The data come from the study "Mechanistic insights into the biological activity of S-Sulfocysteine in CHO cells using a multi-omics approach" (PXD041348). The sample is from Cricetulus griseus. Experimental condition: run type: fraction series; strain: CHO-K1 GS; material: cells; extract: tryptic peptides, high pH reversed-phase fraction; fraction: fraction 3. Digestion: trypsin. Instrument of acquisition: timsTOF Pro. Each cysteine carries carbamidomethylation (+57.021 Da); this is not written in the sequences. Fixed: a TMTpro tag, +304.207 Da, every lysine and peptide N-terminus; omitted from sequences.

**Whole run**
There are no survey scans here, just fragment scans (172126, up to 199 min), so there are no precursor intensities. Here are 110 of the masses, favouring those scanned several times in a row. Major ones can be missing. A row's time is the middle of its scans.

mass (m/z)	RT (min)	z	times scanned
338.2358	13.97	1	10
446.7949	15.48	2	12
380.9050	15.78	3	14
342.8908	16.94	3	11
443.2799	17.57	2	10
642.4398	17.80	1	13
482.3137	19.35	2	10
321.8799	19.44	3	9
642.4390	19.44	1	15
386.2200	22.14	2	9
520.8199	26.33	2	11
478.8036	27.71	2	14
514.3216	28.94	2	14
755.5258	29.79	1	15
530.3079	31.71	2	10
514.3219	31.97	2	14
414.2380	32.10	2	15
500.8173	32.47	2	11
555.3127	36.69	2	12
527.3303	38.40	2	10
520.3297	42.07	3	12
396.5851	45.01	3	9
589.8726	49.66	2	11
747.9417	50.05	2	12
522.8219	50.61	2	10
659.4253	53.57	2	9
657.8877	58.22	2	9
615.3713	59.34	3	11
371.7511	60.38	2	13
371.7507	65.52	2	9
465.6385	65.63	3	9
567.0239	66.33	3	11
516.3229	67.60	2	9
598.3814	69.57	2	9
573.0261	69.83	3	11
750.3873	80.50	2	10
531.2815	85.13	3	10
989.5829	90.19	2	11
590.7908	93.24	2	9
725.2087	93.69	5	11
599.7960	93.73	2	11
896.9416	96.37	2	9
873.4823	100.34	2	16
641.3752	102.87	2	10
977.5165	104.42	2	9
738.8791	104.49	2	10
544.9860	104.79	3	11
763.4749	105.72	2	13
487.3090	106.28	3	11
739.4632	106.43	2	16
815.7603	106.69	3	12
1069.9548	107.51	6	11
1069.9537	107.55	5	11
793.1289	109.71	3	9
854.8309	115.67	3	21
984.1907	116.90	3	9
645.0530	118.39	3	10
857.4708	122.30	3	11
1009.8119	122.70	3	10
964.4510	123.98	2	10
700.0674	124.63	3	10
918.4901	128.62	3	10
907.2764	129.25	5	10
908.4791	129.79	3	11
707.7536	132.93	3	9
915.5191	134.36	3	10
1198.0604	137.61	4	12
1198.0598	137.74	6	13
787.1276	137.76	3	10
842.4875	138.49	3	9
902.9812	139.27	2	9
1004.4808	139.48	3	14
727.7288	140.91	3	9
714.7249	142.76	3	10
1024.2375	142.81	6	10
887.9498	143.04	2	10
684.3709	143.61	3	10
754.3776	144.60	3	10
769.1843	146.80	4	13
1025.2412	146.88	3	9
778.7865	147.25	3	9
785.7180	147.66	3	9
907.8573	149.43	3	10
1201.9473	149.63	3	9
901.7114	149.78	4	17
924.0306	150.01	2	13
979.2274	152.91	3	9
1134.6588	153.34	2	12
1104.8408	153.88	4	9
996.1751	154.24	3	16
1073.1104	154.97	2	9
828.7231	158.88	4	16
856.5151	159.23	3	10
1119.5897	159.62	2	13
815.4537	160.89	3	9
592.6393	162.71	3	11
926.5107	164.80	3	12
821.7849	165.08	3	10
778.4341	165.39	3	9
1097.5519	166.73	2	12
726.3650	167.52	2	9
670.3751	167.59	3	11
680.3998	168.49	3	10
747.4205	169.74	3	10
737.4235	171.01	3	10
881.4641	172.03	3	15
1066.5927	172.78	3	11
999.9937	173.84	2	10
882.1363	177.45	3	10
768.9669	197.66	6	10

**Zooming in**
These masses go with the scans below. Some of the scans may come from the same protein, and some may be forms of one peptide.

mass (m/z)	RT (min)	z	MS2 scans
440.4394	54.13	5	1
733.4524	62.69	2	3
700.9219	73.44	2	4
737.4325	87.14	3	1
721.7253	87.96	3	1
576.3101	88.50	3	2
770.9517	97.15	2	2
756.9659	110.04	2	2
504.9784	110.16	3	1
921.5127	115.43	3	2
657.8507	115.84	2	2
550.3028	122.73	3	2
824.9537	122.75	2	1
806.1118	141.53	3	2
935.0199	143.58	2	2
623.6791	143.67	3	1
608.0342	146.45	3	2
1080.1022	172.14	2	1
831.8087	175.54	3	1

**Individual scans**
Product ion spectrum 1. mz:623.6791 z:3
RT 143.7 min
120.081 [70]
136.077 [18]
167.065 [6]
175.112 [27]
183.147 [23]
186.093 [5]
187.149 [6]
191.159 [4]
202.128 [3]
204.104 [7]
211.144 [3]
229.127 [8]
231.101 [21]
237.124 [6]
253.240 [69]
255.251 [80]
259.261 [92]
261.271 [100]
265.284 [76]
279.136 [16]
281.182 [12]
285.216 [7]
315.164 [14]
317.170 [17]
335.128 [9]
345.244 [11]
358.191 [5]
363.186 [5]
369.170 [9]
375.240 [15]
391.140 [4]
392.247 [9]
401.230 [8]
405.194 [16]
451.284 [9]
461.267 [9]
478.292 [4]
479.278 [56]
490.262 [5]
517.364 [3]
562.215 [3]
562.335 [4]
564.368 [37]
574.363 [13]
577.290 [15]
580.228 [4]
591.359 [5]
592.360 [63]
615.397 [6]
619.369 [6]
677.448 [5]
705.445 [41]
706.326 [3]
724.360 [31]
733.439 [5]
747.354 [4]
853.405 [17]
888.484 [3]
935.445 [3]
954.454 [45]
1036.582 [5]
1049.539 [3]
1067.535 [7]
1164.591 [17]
Interpretation: SSILPITEFSDISR
Est. probability: 0.99
Ions assigned: [(120.081, "imm. F"), (592.360, "b3+"), (479.278, "b2+"), (954.454, "y8+"), (705.445, "b4+"), (564.368, "a3+"), (724.360, "y6+"), (1164.591, "y10+"), (853.405, "y7+"), (375.240, "y3+"), (577.290, "y5+"), (451.284, "a2+"), (461.267, "b2-H2O+"), (392.247, "b1+"), (1067.535, "y9+"), (237.124, "y4-NH3++"), (490.262, "y4+"), (677.448, "a4+")]

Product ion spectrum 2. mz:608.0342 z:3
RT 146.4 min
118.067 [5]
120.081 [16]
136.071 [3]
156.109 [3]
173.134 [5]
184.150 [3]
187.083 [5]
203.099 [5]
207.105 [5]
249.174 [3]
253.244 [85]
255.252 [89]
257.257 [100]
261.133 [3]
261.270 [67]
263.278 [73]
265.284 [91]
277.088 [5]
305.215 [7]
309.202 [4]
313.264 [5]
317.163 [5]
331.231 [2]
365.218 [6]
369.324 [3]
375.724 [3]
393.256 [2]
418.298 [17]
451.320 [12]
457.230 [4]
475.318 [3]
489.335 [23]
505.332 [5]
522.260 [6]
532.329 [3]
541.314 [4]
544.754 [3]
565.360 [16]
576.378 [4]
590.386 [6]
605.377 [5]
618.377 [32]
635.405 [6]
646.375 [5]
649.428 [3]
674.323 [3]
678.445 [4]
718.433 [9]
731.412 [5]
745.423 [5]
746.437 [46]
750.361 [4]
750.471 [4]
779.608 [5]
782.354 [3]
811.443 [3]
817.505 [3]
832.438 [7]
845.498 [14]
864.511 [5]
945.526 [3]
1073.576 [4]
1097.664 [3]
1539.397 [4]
Interpretation: IAEQVLDAINK
Est. probability: 0.99
Ions assigned: [(746.437, "b4+"), (618.377, "b3+"), (489.335, "b2+"), (418.298, "b1+"), (565.360, "y2+"), (845.498, "b5+"), (451.320, "y1+"), (305.215, "cleaved tag"), (590.386, "a3+"), (864.511, "y5+"), (678.445, "y3+"), (817.505, "a5+")]

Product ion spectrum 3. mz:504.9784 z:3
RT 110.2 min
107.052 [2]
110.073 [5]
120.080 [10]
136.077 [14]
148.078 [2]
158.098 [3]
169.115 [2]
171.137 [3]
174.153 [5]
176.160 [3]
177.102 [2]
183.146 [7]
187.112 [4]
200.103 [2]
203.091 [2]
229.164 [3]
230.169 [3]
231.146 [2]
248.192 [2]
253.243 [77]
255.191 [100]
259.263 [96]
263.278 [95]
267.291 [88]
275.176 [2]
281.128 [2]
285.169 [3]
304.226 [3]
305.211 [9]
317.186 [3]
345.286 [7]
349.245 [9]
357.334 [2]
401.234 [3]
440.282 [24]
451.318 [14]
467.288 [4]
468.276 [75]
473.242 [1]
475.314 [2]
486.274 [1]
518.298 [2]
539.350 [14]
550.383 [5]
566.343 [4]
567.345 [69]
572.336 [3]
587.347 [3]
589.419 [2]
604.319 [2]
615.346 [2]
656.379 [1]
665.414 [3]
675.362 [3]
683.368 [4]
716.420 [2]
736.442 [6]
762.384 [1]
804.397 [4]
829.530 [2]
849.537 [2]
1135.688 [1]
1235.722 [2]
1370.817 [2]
Interpretation: YVPLADVK
Est. probability: 0.99
Ions assigned: [(468.276, "b1+"), (567.345, "b2+"), (440.282, "a1+"), (136.077, "imm. Y"), (451.318, "y1+"), (539.350, "a2+"), (305.211, "cleaved tag"), (736.442, "y4+"), (550.383, "y2+"), (665.414, "y3+"), (849.537, "y5+")]

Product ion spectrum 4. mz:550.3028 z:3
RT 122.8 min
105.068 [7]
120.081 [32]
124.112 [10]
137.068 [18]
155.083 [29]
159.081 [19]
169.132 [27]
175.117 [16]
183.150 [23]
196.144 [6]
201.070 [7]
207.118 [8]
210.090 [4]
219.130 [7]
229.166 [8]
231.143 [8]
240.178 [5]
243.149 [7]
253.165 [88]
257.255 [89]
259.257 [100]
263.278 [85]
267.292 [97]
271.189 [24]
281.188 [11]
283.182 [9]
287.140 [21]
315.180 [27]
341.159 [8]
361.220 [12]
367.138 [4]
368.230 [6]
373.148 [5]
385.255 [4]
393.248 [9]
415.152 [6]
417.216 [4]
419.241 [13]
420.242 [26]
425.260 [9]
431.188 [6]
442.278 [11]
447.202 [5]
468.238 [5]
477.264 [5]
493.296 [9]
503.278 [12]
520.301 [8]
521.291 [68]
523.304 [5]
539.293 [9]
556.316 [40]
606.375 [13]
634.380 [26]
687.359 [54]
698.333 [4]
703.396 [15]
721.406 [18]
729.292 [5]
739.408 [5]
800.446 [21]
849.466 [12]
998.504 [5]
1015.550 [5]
Interpretation: DTLSQLMNGPIR
Est. probability: 0.99
Ions assigned: [(521.291, "b2+"), (687.359, "y6+"), (556.316, "y5+"), (420.242, "b1+"), (634.380, "b3+"), (800.446, "y7+"), (721.406, "b4+"), (175.117, "y1+"), (703.396, "b4-H2O+"), (606.375, "a3+"), (503.278, "b2-H2O+"), (849.466, "b5+"), (442.278, "y4+"), (539.293, "y5-NH3+"), (493.296, "a2+"), (368.230, "y3-NH3+"), (998.504, "y9-NH3+"), (1015.550, "y9+"), (385.255, "y3+")]

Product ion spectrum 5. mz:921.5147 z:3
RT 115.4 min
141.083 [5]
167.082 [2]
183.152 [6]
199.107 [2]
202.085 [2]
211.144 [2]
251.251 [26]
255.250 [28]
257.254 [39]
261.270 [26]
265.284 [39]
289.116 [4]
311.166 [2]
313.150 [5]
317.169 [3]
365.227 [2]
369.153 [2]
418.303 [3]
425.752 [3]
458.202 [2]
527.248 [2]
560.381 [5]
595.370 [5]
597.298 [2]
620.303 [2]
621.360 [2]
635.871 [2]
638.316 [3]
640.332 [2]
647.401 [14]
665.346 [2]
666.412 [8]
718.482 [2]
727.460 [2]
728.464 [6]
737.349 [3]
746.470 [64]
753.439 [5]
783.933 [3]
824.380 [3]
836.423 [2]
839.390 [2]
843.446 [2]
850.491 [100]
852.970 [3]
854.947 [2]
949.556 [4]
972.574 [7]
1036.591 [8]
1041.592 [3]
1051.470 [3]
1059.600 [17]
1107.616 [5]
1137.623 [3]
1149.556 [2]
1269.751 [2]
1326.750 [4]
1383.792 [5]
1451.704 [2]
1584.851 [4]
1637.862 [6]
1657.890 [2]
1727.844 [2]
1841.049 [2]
Interpretation: LAASVPESPLGGSGGAASVPSAGSK
Est. probability: 0.99
Ions assigned: [(850.491, "y6+"), (746.470, "b5+"), (1059.600, "b8+"), (647.401, "b4+"), (1036.591, "y8+"), (666.412, "y4+"), (972.574, "b7+"), (728.464, "b5-H2O+"), (1637.862, "b16-H2O+"), (1383.792, "b12+"), (560.381, "b3+"), (1107.616, "y9+"), (595.370, "y3+"), (753.439, "y5+"), (313.150, "int PSAG"), (1326.750, "b11+"), (949.556, "y7+"), (1584.851, "b15+"), (418.303, "b1+"), (1041.592, "b8-H2O+"), (425.752, "y6++"), (211.144, "int PL"), (843.446, "y17-H2O++"), (1269.751, "b10+")]

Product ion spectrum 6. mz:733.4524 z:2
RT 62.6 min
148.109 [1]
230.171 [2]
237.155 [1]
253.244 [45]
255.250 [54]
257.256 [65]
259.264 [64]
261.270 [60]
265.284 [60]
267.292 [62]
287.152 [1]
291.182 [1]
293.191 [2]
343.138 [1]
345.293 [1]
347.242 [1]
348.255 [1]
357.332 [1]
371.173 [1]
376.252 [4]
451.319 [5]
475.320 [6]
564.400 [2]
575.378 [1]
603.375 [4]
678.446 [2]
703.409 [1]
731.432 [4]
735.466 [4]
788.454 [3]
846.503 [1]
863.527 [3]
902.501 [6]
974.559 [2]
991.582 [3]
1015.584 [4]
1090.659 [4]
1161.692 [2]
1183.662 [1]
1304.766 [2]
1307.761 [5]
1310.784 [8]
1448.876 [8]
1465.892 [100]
Interpretation: AVQQGNIK
Est. probability: 0.90
Ions assigned: [(1465.892, "precursor+"), (902.501, "b6+"), (475.320, "b2+"), (451.319, "y1+"), (376.252, "b1+"), (735.466, "y4+"), (731.432, "b4+"), (1015.584, "b7+"), (1090.659, "y7+"), (603.375, "b3+"), (991.582, "y6+"), (863.527, "y5+"), (788.454, "b5+"), (564.400, "y2+"), (678.446, "y3+"), (974.559, "y6-NH3+"), (846.503, "y5-NH3+"), (575.378, "a3+"), (348.255, "a1+")]

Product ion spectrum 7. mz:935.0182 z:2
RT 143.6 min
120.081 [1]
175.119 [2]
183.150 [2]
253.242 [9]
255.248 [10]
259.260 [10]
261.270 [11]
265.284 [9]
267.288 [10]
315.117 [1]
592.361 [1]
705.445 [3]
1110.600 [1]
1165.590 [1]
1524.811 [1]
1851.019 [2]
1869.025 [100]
Interpretation: SSILPITEFSDISR
Est. probability: 0.60
Ions assigned: [(1869.025, "precursor+"), (705.445, "b4+"), (175.119, "y1+"), (592.361, "b3+"), (120.081, "imm. F")]

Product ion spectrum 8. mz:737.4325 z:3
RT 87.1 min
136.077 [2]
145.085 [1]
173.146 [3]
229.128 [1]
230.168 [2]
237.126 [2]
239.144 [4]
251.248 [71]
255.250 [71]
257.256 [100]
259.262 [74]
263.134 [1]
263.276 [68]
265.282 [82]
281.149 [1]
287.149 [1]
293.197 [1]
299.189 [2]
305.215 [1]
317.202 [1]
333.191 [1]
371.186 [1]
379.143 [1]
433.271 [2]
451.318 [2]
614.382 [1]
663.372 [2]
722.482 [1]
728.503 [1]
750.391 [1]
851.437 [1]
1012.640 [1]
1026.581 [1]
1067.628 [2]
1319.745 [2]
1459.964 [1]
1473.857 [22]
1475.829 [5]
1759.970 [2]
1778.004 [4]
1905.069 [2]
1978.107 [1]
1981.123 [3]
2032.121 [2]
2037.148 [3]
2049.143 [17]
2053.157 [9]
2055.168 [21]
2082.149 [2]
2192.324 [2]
Interpretation: QTESTSFLEKK
Est. probability: 0.90
Ions assigned: [(1778.004, "y10+"), (451.318, "y1+"), (1759.970, "b10+"), (433.271, "b1+"), (750.391, "b4+"), (305.215, "cleaved tag"), (851.437, "b5+")]

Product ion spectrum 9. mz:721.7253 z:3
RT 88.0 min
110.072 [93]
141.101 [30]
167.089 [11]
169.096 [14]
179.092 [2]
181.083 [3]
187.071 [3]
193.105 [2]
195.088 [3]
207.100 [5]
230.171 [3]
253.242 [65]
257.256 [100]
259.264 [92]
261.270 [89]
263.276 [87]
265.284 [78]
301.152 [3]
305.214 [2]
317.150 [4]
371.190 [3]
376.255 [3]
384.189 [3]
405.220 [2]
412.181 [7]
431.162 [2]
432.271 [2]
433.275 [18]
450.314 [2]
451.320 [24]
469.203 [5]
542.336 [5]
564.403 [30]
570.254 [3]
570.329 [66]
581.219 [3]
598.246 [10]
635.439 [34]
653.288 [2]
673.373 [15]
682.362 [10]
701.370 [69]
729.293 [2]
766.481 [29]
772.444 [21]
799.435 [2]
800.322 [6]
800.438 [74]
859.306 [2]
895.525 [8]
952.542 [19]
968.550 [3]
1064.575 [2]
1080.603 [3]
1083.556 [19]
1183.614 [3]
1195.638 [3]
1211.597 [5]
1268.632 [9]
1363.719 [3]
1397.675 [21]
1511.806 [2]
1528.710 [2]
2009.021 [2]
Interpretation: AGHMVPADQGEMALK
Est. probability: 0.99
Ions assigned: [(110.072, "imm. H"), (800.438, "b5+"), (701.370, "b4+"), (570.329, "b3+"), (635.439, "y3+"), (141.101, "int PA-CO"), (564.403, "y2+"), (766.481, "y4+"), (451.320, "y1+"), (1397.675, "b11+"), (772.444, "a5+"), (1083.556, "b8+"), (952.542, "y6+"), (433.275, "b2+"), (673.373, "a4+"), (169.096, "int PA"), (598.246, "int PADQGE"), (682.362, "y10++"), (1268.632, "b10+"), (895.525, "y5+"), (412.181, "int PADQ"), (469.203, "int PADQG"), (542.336, "a3+"), (195.088, "int GH"), (1080.603, "y7+"), (1195.638, "y8+"), (187.071, "int AD"), (376.255, "b1+"), (1363.719, "y10+"), (1528.710, "b12+"), (305.214, "cleaved tag")]

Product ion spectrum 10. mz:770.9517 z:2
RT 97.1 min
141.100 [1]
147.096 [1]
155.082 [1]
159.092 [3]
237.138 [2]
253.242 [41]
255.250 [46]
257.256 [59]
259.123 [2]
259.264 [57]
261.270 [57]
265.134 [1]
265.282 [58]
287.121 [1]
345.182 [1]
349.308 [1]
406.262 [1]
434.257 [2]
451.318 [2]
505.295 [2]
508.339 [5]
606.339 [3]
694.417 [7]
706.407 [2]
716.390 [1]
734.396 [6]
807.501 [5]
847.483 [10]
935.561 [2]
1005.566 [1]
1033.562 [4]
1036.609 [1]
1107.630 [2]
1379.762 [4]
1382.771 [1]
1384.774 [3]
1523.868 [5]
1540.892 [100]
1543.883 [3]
Interpretation: EATQLWGK
Est. probability: 0.90
Ions assigned: [(1540.892, "precursor+"), (847.483, "b5+"), (694.417, "y3+"), (734.396, "b4+"), (807.501, "y4+"), (508.339, "y2+"), (1033.562, "b6+"), (606.339, "b3+"), (159.092, "imm. W"), (935.561, "y5+"), (434.257, "b1+"), (451.318, "y1+"), (505.295, "b2+"), (706.407, "a4+"), (1036.609, "y6+"), (716.390, "b4-H2O+"), (1005.566, "a6+"), (406.262, "a1+")]

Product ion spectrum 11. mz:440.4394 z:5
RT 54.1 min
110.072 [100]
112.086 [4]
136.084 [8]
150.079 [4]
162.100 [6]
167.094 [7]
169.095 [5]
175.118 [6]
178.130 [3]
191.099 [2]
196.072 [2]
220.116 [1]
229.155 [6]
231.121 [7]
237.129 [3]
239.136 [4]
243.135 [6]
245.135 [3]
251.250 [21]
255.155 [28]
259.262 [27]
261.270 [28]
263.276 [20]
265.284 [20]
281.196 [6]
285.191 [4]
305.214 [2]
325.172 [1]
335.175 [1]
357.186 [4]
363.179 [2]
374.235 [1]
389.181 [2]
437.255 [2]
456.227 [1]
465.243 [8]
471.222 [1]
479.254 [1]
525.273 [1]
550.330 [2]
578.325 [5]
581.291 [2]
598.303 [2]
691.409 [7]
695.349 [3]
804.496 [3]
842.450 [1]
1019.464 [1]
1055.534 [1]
Interpretation: CLLLHPAGHAEPAAGSHR
Est. probability: 0.90
Ions assigned: [(110.072, "imm. H"), (465.243, "b1+"), (691.409, "b3+"), (175.118, "y1+"), (578.325, "b2+"), (112.086, "imm. R-NH3"), (804.496, "b4+"), (695.349, "y7+"), (305.214, "cleaved tag"), (550.330, "a2+"), (598.303, "y6+"), (456.227, "y4+")]

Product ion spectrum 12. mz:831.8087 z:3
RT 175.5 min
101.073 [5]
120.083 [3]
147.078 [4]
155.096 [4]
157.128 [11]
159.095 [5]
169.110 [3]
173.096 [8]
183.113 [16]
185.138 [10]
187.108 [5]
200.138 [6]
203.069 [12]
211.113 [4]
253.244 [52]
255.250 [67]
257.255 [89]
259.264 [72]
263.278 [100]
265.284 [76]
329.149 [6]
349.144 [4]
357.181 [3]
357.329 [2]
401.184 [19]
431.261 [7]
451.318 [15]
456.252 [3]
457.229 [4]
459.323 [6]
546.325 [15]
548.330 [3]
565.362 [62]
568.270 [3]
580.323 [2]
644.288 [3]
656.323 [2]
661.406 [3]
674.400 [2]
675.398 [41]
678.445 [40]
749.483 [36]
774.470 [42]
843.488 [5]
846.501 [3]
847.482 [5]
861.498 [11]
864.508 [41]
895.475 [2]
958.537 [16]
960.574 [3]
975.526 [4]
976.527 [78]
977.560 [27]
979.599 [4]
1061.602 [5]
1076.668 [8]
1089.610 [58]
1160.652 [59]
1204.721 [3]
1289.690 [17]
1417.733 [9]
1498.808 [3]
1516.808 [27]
Against scan 2, this peptide measures about 671.32 Da heavier. Recurring here: scan 2's y1+, y2+, y3+ and y5+. Shifted by that mass: scan 2's b1+ to 1089.610 (b8+ here), b2+ to 1160.652 (b9+ here), b3+ to 1289.690 (b10+ here), b5+ to 1516.808 (b12+ here).
Interpretation: GLAEVSDIAEQVLDAINK
Est. probability: 0.99
Ions assigned: [(976.527, "b7+"), (565.362, "y2+"), (1160.652, "b9+"), (1089.610, "b8+"), (774.470, "b5+"), (864.508, "y5+"), (675.398, "b4+"), (678.445, "y3+"), (749.483, "y4+"), (1516.808, "b12+"), (1289.690, "b10+"), (451.318, "y1+"), (861.498, "b6+"), (1076.668, "y7+"), (843.488, "b6-H2O+"), (187.108, "int VS"), (847.482, "y5-NH3+"), (548.330, "y2-NH3+"), (1498.808, "b12-H2O+"), (960.574, "y6-NH3+"), (846.501, "y5-H2O+"), (1204.721, "y8+")]

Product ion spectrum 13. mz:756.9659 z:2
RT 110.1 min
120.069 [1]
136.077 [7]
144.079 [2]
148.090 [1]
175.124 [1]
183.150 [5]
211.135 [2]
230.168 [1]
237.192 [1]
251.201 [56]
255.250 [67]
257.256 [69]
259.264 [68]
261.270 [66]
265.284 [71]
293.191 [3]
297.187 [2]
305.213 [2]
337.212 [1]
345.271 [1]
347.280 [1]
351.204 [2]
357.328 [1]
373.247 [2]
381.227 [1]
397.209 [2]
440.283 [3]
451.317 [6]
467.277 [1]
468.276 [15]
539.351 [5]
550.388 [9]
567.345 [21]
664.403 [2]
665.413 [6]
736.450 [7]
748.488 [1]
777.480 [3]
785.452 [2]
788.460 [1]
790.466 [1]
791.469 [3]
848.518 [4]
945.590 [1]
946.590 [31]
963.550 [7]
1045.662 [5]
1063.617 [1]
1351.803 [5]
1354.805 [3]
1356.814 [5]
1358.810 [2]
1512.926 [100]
Same neutral mass as scan 3, in a different charge state and at about the same time. Recurring here: that scan's b1+, b2+, y1+, y2+, y3+ and y4+.
Interpretation: YVPLADVK
Est. probability: 0.99
Ions assigned: [(1512.926, "precursor+"), (946.590, "y6+"), (567.345, "b2+"), (468.276, "b1+"), (550.388, "y2+"), (963.550, "b6+"), (136.077, "imm. Y"), (736.450, "y4+"), (665.413, "y3+"), (451.317, "y1+"), (1045.662, "y7+"), (539.351, "a2+"), (848.518, "b5+"), (777.480, "b4+"), (440.283, "a1+"), (305.213, "cleaved tag"), (664.403, "b3+")]

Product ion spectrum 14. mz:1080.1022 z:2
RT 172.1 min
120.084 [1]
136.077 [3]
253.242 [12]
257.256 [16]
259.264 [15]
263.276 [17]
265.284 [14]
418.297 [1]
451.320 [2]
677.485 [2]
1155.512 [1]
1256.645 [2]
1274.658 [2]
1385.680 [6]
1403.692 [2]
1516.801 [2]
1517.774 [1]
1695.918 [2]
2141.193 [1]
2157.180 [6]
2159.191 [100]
Interpretation: DLDTVASDMMVLLK
Est. probability: 0.60
Ions assigned: [(2159.191, "precursor+"), (677.485, "y3+"), (451.320, "y1+")]

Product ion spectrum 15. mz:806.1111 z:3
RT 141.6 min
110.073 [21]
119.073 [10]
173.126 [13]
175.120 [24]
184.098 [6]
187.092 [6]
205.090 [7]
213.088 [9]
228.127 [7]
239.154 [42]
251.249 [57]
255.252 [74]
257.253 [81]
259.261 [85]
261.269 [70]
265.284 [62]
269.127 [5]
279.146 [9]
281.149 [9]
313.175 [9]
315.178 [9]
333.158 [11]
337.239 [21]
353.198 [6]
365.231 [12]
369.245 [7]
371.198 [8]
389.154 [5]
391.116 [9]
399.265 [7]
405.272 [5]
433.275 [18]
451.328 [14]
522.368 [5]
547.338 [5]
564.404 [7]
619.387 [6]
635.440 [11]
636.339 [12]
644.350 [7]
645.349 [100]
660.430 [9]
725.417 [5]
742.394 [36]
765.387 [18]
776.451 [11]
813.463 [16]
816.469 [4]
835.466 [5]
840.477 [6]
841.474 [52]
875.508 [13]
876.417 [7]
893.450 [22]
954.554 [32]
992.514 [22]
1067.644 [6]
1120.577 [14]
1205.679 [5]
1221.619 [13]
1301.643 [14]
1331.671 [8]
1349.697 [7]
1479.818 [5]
Interpretation: GAPDPVLLQTQVQEGFGSLR
Est. probability: 0.99
Ions assigned: [(645.349, "b4+"), (841.474, "b6+"), (742.394, "b5+"), (954.554, "b7+"), (175.120, "y1+"), (992.514, "y9+"), (893.450, "y8+"), (765.387, "y7+"), (433.275, "b2+"), (1120.577, "y10+"), (1221.619, "y11+"), (636.339, "y6+"), (1331.671, "y12-H2O+"), (1349.697, "y12+"), (876.417, "y8-NH3+"), (1067.644, "b8+"), (405.272, "a2+")]

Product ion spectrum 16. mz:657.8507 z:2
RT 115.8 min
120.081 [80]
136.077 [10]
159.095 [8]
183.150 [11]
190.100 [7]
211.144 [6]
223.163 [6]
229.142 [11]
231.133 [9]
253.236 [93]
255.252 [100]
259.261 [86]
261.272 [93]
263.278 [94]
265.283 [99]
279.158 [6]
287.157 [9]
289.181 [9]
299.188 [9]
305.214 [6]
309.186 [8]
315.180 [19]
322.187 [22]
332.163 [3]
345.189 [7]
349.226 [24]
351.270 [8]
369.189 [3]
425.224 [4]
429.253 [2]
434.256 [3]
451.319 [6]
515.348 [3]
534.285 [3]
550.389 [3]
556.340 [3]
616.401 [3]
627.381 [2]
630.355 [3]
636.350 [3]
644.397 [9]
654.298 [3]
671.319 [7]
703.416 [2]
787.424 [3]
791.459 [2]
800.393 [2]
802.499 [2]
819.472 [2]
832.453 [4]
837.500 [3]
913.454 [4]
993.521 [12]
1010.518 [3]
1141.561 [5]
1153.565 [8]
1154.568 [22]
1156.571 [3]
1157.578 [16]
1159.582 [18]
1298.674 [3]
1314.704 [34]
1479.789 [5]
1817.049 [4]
Interpretation: PLEFSDFR
Est. probability: 0.55
Ions assigned: [(120.081, "imm. F"), (1314.704, "precursor+"), (322.187, "y2+"), (993.521, "b6+"), (644.397, "b3+"), (671.319, "y5+"), (305.214, "cleaved tag"), (913.454, "y7+"), (616.401, "a3+"), (515.348, "b2+"), (654.298, "y5-NH3+"), (791.459, "b4+")]

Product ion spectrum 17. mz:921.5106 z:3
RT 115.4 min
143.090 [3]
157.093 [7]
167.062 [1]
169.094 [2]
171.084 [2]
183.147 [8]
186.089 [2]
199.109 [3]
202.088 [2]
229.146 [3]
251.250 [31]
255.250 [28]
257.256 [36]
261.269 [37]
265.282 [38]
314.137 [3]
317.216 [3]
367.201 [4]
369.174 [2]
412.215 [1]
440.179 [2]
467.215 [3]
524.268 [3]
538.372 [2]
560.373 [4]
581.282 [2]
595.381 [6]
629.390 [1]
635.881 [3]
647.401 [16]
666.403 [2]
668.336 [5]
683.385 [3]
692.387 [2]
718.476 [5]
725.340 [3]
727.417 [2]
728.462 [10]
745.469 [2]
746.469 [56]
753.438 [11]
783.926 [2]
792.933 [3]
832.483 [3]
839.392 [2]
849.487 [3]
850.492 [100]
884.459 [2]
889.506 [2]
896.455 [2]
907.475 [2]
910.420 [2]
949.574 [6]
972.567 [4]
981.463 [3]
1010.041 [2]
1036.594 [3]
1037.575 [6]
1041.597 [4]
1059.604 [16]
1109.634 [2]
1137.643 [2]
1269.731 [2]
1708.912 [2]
The same precursor as scan 5 and at about the same time. Shared peaks include scan 5's b8+, b10+, y3+, y4+, y5+, y6+, y7+ and y8+.
Interpretation: LAASVPESPLGGSGGAASVPSAGSK
Est. probability: 0.99
Ions assigned: [(850.492, "y6+"), (746.469, "b5+"), (1059.604, "b8+"), (647.401, "b4+"), (753.438, "y5+"), (728.462, "b5-H2O+"), (949.574, "y7+"), (595.381, "y3+"), (718.476, "a5+"), (972.567, "b7+"), (560.373, "b3+"), (1041.597, "b8-H2O+"), (832.483, "y6-H2O+"), (524.268, "int PESPL"), (1036.594, "y8+"), (1708.912, "b17-H2O+"), (1269.731, "b10+"), (666.403, "y4+"), (629.390, "b4-H2O+"), (412.215, "int PLGGS")]

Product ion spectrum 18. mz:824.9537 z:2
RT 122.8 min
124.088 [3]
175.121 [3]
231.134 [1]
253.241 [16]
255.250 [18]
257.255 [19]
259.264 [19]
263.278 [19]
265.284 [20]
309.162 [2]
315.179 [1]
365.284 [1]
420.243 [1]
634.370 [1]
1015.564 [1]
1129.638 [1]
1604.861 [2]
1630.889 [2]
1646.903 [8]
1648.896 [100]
Same neutral mass as scan 4, in a different charge state and at about the same time. The peaks in common include that scan's b1+, b3+ and y1+.
Interpretation: DTLSQLMNGPIR
Est. probability: 0.90
Ions assigned: [(1648.896, "precursor+"), (175.121, "y1+"), (420.243, "b1+"), (634.370, "b3+")]

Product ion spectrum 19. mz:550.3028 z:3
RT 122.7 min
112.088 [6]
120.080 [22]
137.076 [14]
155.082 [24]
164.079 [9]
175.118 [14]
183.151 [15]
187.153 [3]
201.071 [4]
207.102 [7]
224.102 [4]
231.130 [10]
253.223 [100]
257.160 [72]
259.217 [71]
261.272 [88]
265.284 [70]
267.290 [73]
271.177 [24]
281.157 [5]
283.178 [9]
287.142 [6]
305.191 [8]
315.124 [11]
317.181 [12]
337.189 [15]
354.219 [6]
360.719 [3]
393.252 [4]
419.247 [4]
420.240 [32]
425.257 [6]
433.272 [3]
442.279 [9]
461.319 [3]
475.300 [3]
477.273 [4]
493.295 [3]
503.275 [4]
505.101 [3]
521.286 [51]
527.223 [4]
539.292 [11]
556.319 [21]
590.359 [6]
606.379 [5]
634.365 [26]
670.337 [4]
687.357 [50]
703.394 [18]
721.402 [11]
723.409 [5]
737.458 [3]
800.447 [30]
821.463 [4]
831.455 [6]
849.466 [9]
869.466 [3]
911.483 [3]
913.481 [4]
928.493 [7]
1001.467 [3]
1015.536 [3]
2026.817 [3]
The same precursor as scan 4 and at about the same time. The peaks in common include that scan's b4+, b5+, y1+, y4+, y5+, y6+, y7+ and y9+.
Interpretation: DTLSQLMNGPIR
Est. probability: 0.99
Ions assigned: [(521.286, "b2+"), (687.357, "y6+"), (420.240, "b1+"), (800.447, "y7+"), (634.365, "b3+"), (271.177, "y2-NH3+"), (556.319, "y5+"), (703.394, "b4-H2O+"), (175.118, "y1+"), (721.402, "b4+"), (539.292, "y5-NH3+"), (442.279, "y4+"), (849.466, "b5+"), (928.493, "y8+"), (112.088, "imm. R-NH3"), (831.455, "b5-H2O+"), (425.257, "y4-NH3+"), (606.379, "a3+"), (670.337, "y6-NH3+"), (503.275, "b2-H2O+"), (821.463, "a5+"), (911.483, "y8-NH3+"), (493.295, "a2+"), (1015.536, "y9+")]

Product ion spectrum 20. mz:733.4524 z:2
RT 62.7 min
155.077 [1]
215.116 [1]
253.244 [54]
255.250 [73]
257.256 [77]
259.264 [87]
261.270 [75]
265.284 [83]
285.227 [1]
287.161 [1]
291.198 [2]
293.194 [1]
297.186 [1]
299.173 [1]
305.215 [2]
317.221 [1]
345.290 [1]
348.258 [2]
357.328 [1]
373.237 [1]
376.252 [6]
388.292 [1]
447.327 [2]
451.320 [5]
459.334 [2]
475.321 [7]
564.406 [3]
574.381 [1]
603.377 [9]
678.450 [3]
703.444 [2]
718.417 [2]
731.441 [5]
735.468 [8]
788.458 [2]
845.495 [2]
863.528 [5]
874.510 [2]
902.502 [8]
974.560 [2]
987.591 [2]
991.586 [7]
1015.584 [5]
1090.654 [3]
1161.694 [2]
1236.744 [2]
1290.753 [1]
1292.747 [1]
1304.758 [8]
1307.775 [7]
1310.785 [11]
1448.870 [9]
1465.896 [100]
Same precursor as scan 6 and at about the same time. Shared peaks include scan 6's b7+, y1+, y2+, y3+, y4+, y5+, y6+ and y7+.
Interpretation: AVQQGNIK
Est. probability: 0.90
Ions assigned: [(1465.896, "precursor+"), (603.377, "b3+"), (902.502, "b6+"), (735.468, "y4+"), (475.321, "b2+"), (991.586, "y6+"), (376.252, "b1+"), (451.320, "y1+"), (731.441, "b4+"), (863.528, "y5+"), (1015.584, "b7+"), (564.406, "y2+"), (1090.654, "y7+"), (678.450, "y3+"), (788.458, "b5+"), (703.444, "a4+"), (348.258, "a1+"), (974.560, "y6-NH3+"), (874.510, "a6+"), (987.591, "a7+"), (447.327, "a2+"), (305.215, "cleaved tag")]

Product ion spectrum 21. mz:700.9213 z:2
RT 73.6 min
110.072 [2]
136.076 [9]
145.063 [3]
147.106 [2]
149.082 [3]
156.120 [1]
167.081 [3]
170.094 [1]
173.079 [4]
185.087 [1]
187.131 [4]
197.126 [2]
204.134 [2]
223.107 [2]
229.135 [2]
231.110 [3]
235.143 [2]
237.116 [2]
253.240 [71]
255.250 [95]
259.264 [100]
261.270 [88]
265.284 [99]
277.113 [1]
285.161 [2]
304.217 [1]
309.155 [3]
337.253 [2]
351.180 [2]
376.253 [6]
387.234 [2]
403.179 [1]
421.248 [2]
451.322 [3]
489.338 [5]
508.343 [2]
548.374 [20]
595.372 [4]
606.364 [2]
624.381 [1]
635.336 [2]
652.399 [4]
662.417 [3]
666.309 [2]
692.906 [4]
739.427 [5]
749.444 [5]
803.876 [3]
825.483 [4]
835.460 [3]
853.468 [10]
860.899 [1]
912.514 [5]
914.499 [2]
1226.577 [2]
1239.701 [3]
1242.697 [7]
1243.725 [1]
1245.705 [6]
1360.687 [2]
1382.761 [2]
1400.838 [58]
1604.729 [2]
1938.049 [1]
Interpretation: ALYSNPK
Est. probability: 0.90
Ions assigned: [(1400.838, "precursor+"), (548.374, "y2+"), (853.468, "b5+"), (136.076, "imm. Y"), (376.253, "b1+"), (739.427, "b4+"), (489.338, "b2+"), (749.444, "y4+"), (912.514, "y5+"), (652.399, "b3+"), (825.483, "a5+"), (835.460, "b5-H2O+"), (662.417, "y3+"), (451.322, "y1+")]

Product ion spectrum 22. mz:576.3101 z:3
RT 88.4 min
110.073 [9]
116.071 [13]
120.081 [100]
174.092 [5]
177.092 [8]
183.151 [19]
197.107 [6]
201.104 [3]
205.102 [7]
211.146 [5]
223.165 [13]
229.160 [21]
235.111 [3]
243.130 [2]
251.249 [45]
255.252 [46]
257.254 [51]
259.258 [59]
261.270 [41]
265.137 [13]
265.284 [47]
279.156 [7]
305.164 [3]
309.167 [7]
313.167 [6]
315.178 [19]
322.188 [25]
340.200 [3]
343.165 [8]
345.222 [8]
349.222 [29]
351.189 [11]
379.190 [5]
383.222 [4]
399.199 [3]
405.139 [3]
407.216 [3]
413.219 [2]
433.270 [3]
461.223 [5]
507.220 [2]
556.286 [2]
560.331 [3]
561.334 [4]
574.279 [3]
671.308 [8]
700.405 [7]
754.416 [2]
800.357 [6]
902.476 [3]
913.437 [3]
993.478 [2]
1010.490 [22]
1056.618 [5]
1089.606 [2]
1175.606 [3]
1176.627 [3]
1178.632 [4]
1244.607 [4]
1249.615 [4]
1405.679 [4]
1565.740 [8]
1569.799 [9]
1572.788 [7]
Interpretation: GAAGRPLEFSDFR
Est. probability: 0.99
Ions assigned: [(120.081, "imm. F"), (322.188, "y2+"), (1010.490, "y8+"), (671.308, "y5+"), (700.405, "b5-NH3+"), (800.357, "y6+"), (1056.618, "b8+"), (561.334, "b4+"), (913.437, "y7+"), (305.164, "y2-NH3+"), (433.270, "b2+"), (993.478, "y8-NH3+"), (507.220, "y4-NH3+")]

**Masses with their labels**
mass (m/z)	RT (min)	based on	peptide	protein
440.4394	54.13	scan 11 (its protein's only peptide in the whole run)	CLLLHPAGHAEPAAGSHR	Wrnip1 (rests on one peptide)
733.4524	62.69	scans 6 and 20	AVQQGNIK	Scpep1
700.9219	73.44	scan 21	ALYSNPK	Scpep1
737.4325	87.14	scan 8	QTESTSFLEKK	Proteasome subunit alpha type (A0A061I019)
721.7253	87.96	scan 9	AGHMVPADQGEMALK	Scpep1
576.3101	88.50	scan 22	GAAGRPLEFSDFR	Lamina-associated polypeptide 2, isoforms beta/delta/epsilon/gamma (A0A061ILB0)
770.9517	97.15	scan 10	EATQLWGK	Scpep1
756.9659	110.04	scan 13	YVPLADVK	Lamina-associated polypeptide 2, isoforms beta/delta/epsilon/gamma (A0A061ILB0)
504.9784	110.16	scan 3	YVPLADVK	Lamina-associated polypeptide 2, isoforms beta/delta/epsilon/gamma (A0A061ILB0)
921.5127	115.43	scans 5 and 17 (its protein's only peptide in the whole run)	LAASVPESPLGGSGGAASVPSAGSK	Lemd3 (rests on one peptide)
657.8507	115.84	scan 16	PLEFSDFR (uncertain)	Lamina-associated polypeptide 2, isoforms beta/delta/epsilon/gamma (A0A061ILB0), if the peptide is right
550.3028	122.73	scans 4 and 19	DTLSQLMNGPIR	Scpep1
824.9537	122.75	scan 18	DTLSQLMNGPIR	Scpep1
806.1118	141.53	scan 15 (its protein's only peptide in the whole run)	GAPDPVLLQTQVQEGFGSLR	SAC3 domain containing 1 (A0A8C2L9C8) (rests on one peptide)
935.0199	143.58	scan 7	SSILPITEFSDISR (uncertain)	Lamina-associated polypeptide 2, isoforms beta/delta/epsilon/gamma (A0A061ILB0), if the peptide is right
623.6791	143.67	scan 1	SSILPITEFSDISR	Lamina-associated polypeptide 2, isoforms beta/delta/epsilon/gamma (A0A061ILB0)
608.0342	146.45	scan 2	IAEQVLDAINK	Scpep1
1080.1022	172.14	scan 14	DLDTVASDMMVLLK (uncertain)	Scpep1, if the peptide is right
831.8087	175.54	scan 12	GLAEVSDIAEQVLDAINK	Scpep1

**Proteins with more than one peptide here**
- Scans 1, 3, 13 and 22: 3 peptides of Lamina-associated polypeptide 2, isoforms beta/delta/epsilon/gamma (H671_1g3499, A0A061ILB0). These scans cover residues 818-831, 881-893 and 906-913 of its 965 residues. Scans 7 and 16 may belong here too.
- Scans 2, 4, 6, 9, 10, 12, 18, 19, 20 and 21: 7 peptides of Carboxypeptidase (Scpep1, G3H1D5). These scans cover residues 183-190, 226-243, 248-255, 307-318, 401-407 and 429-443 of its 455 residues. Scan 14 may belong here too.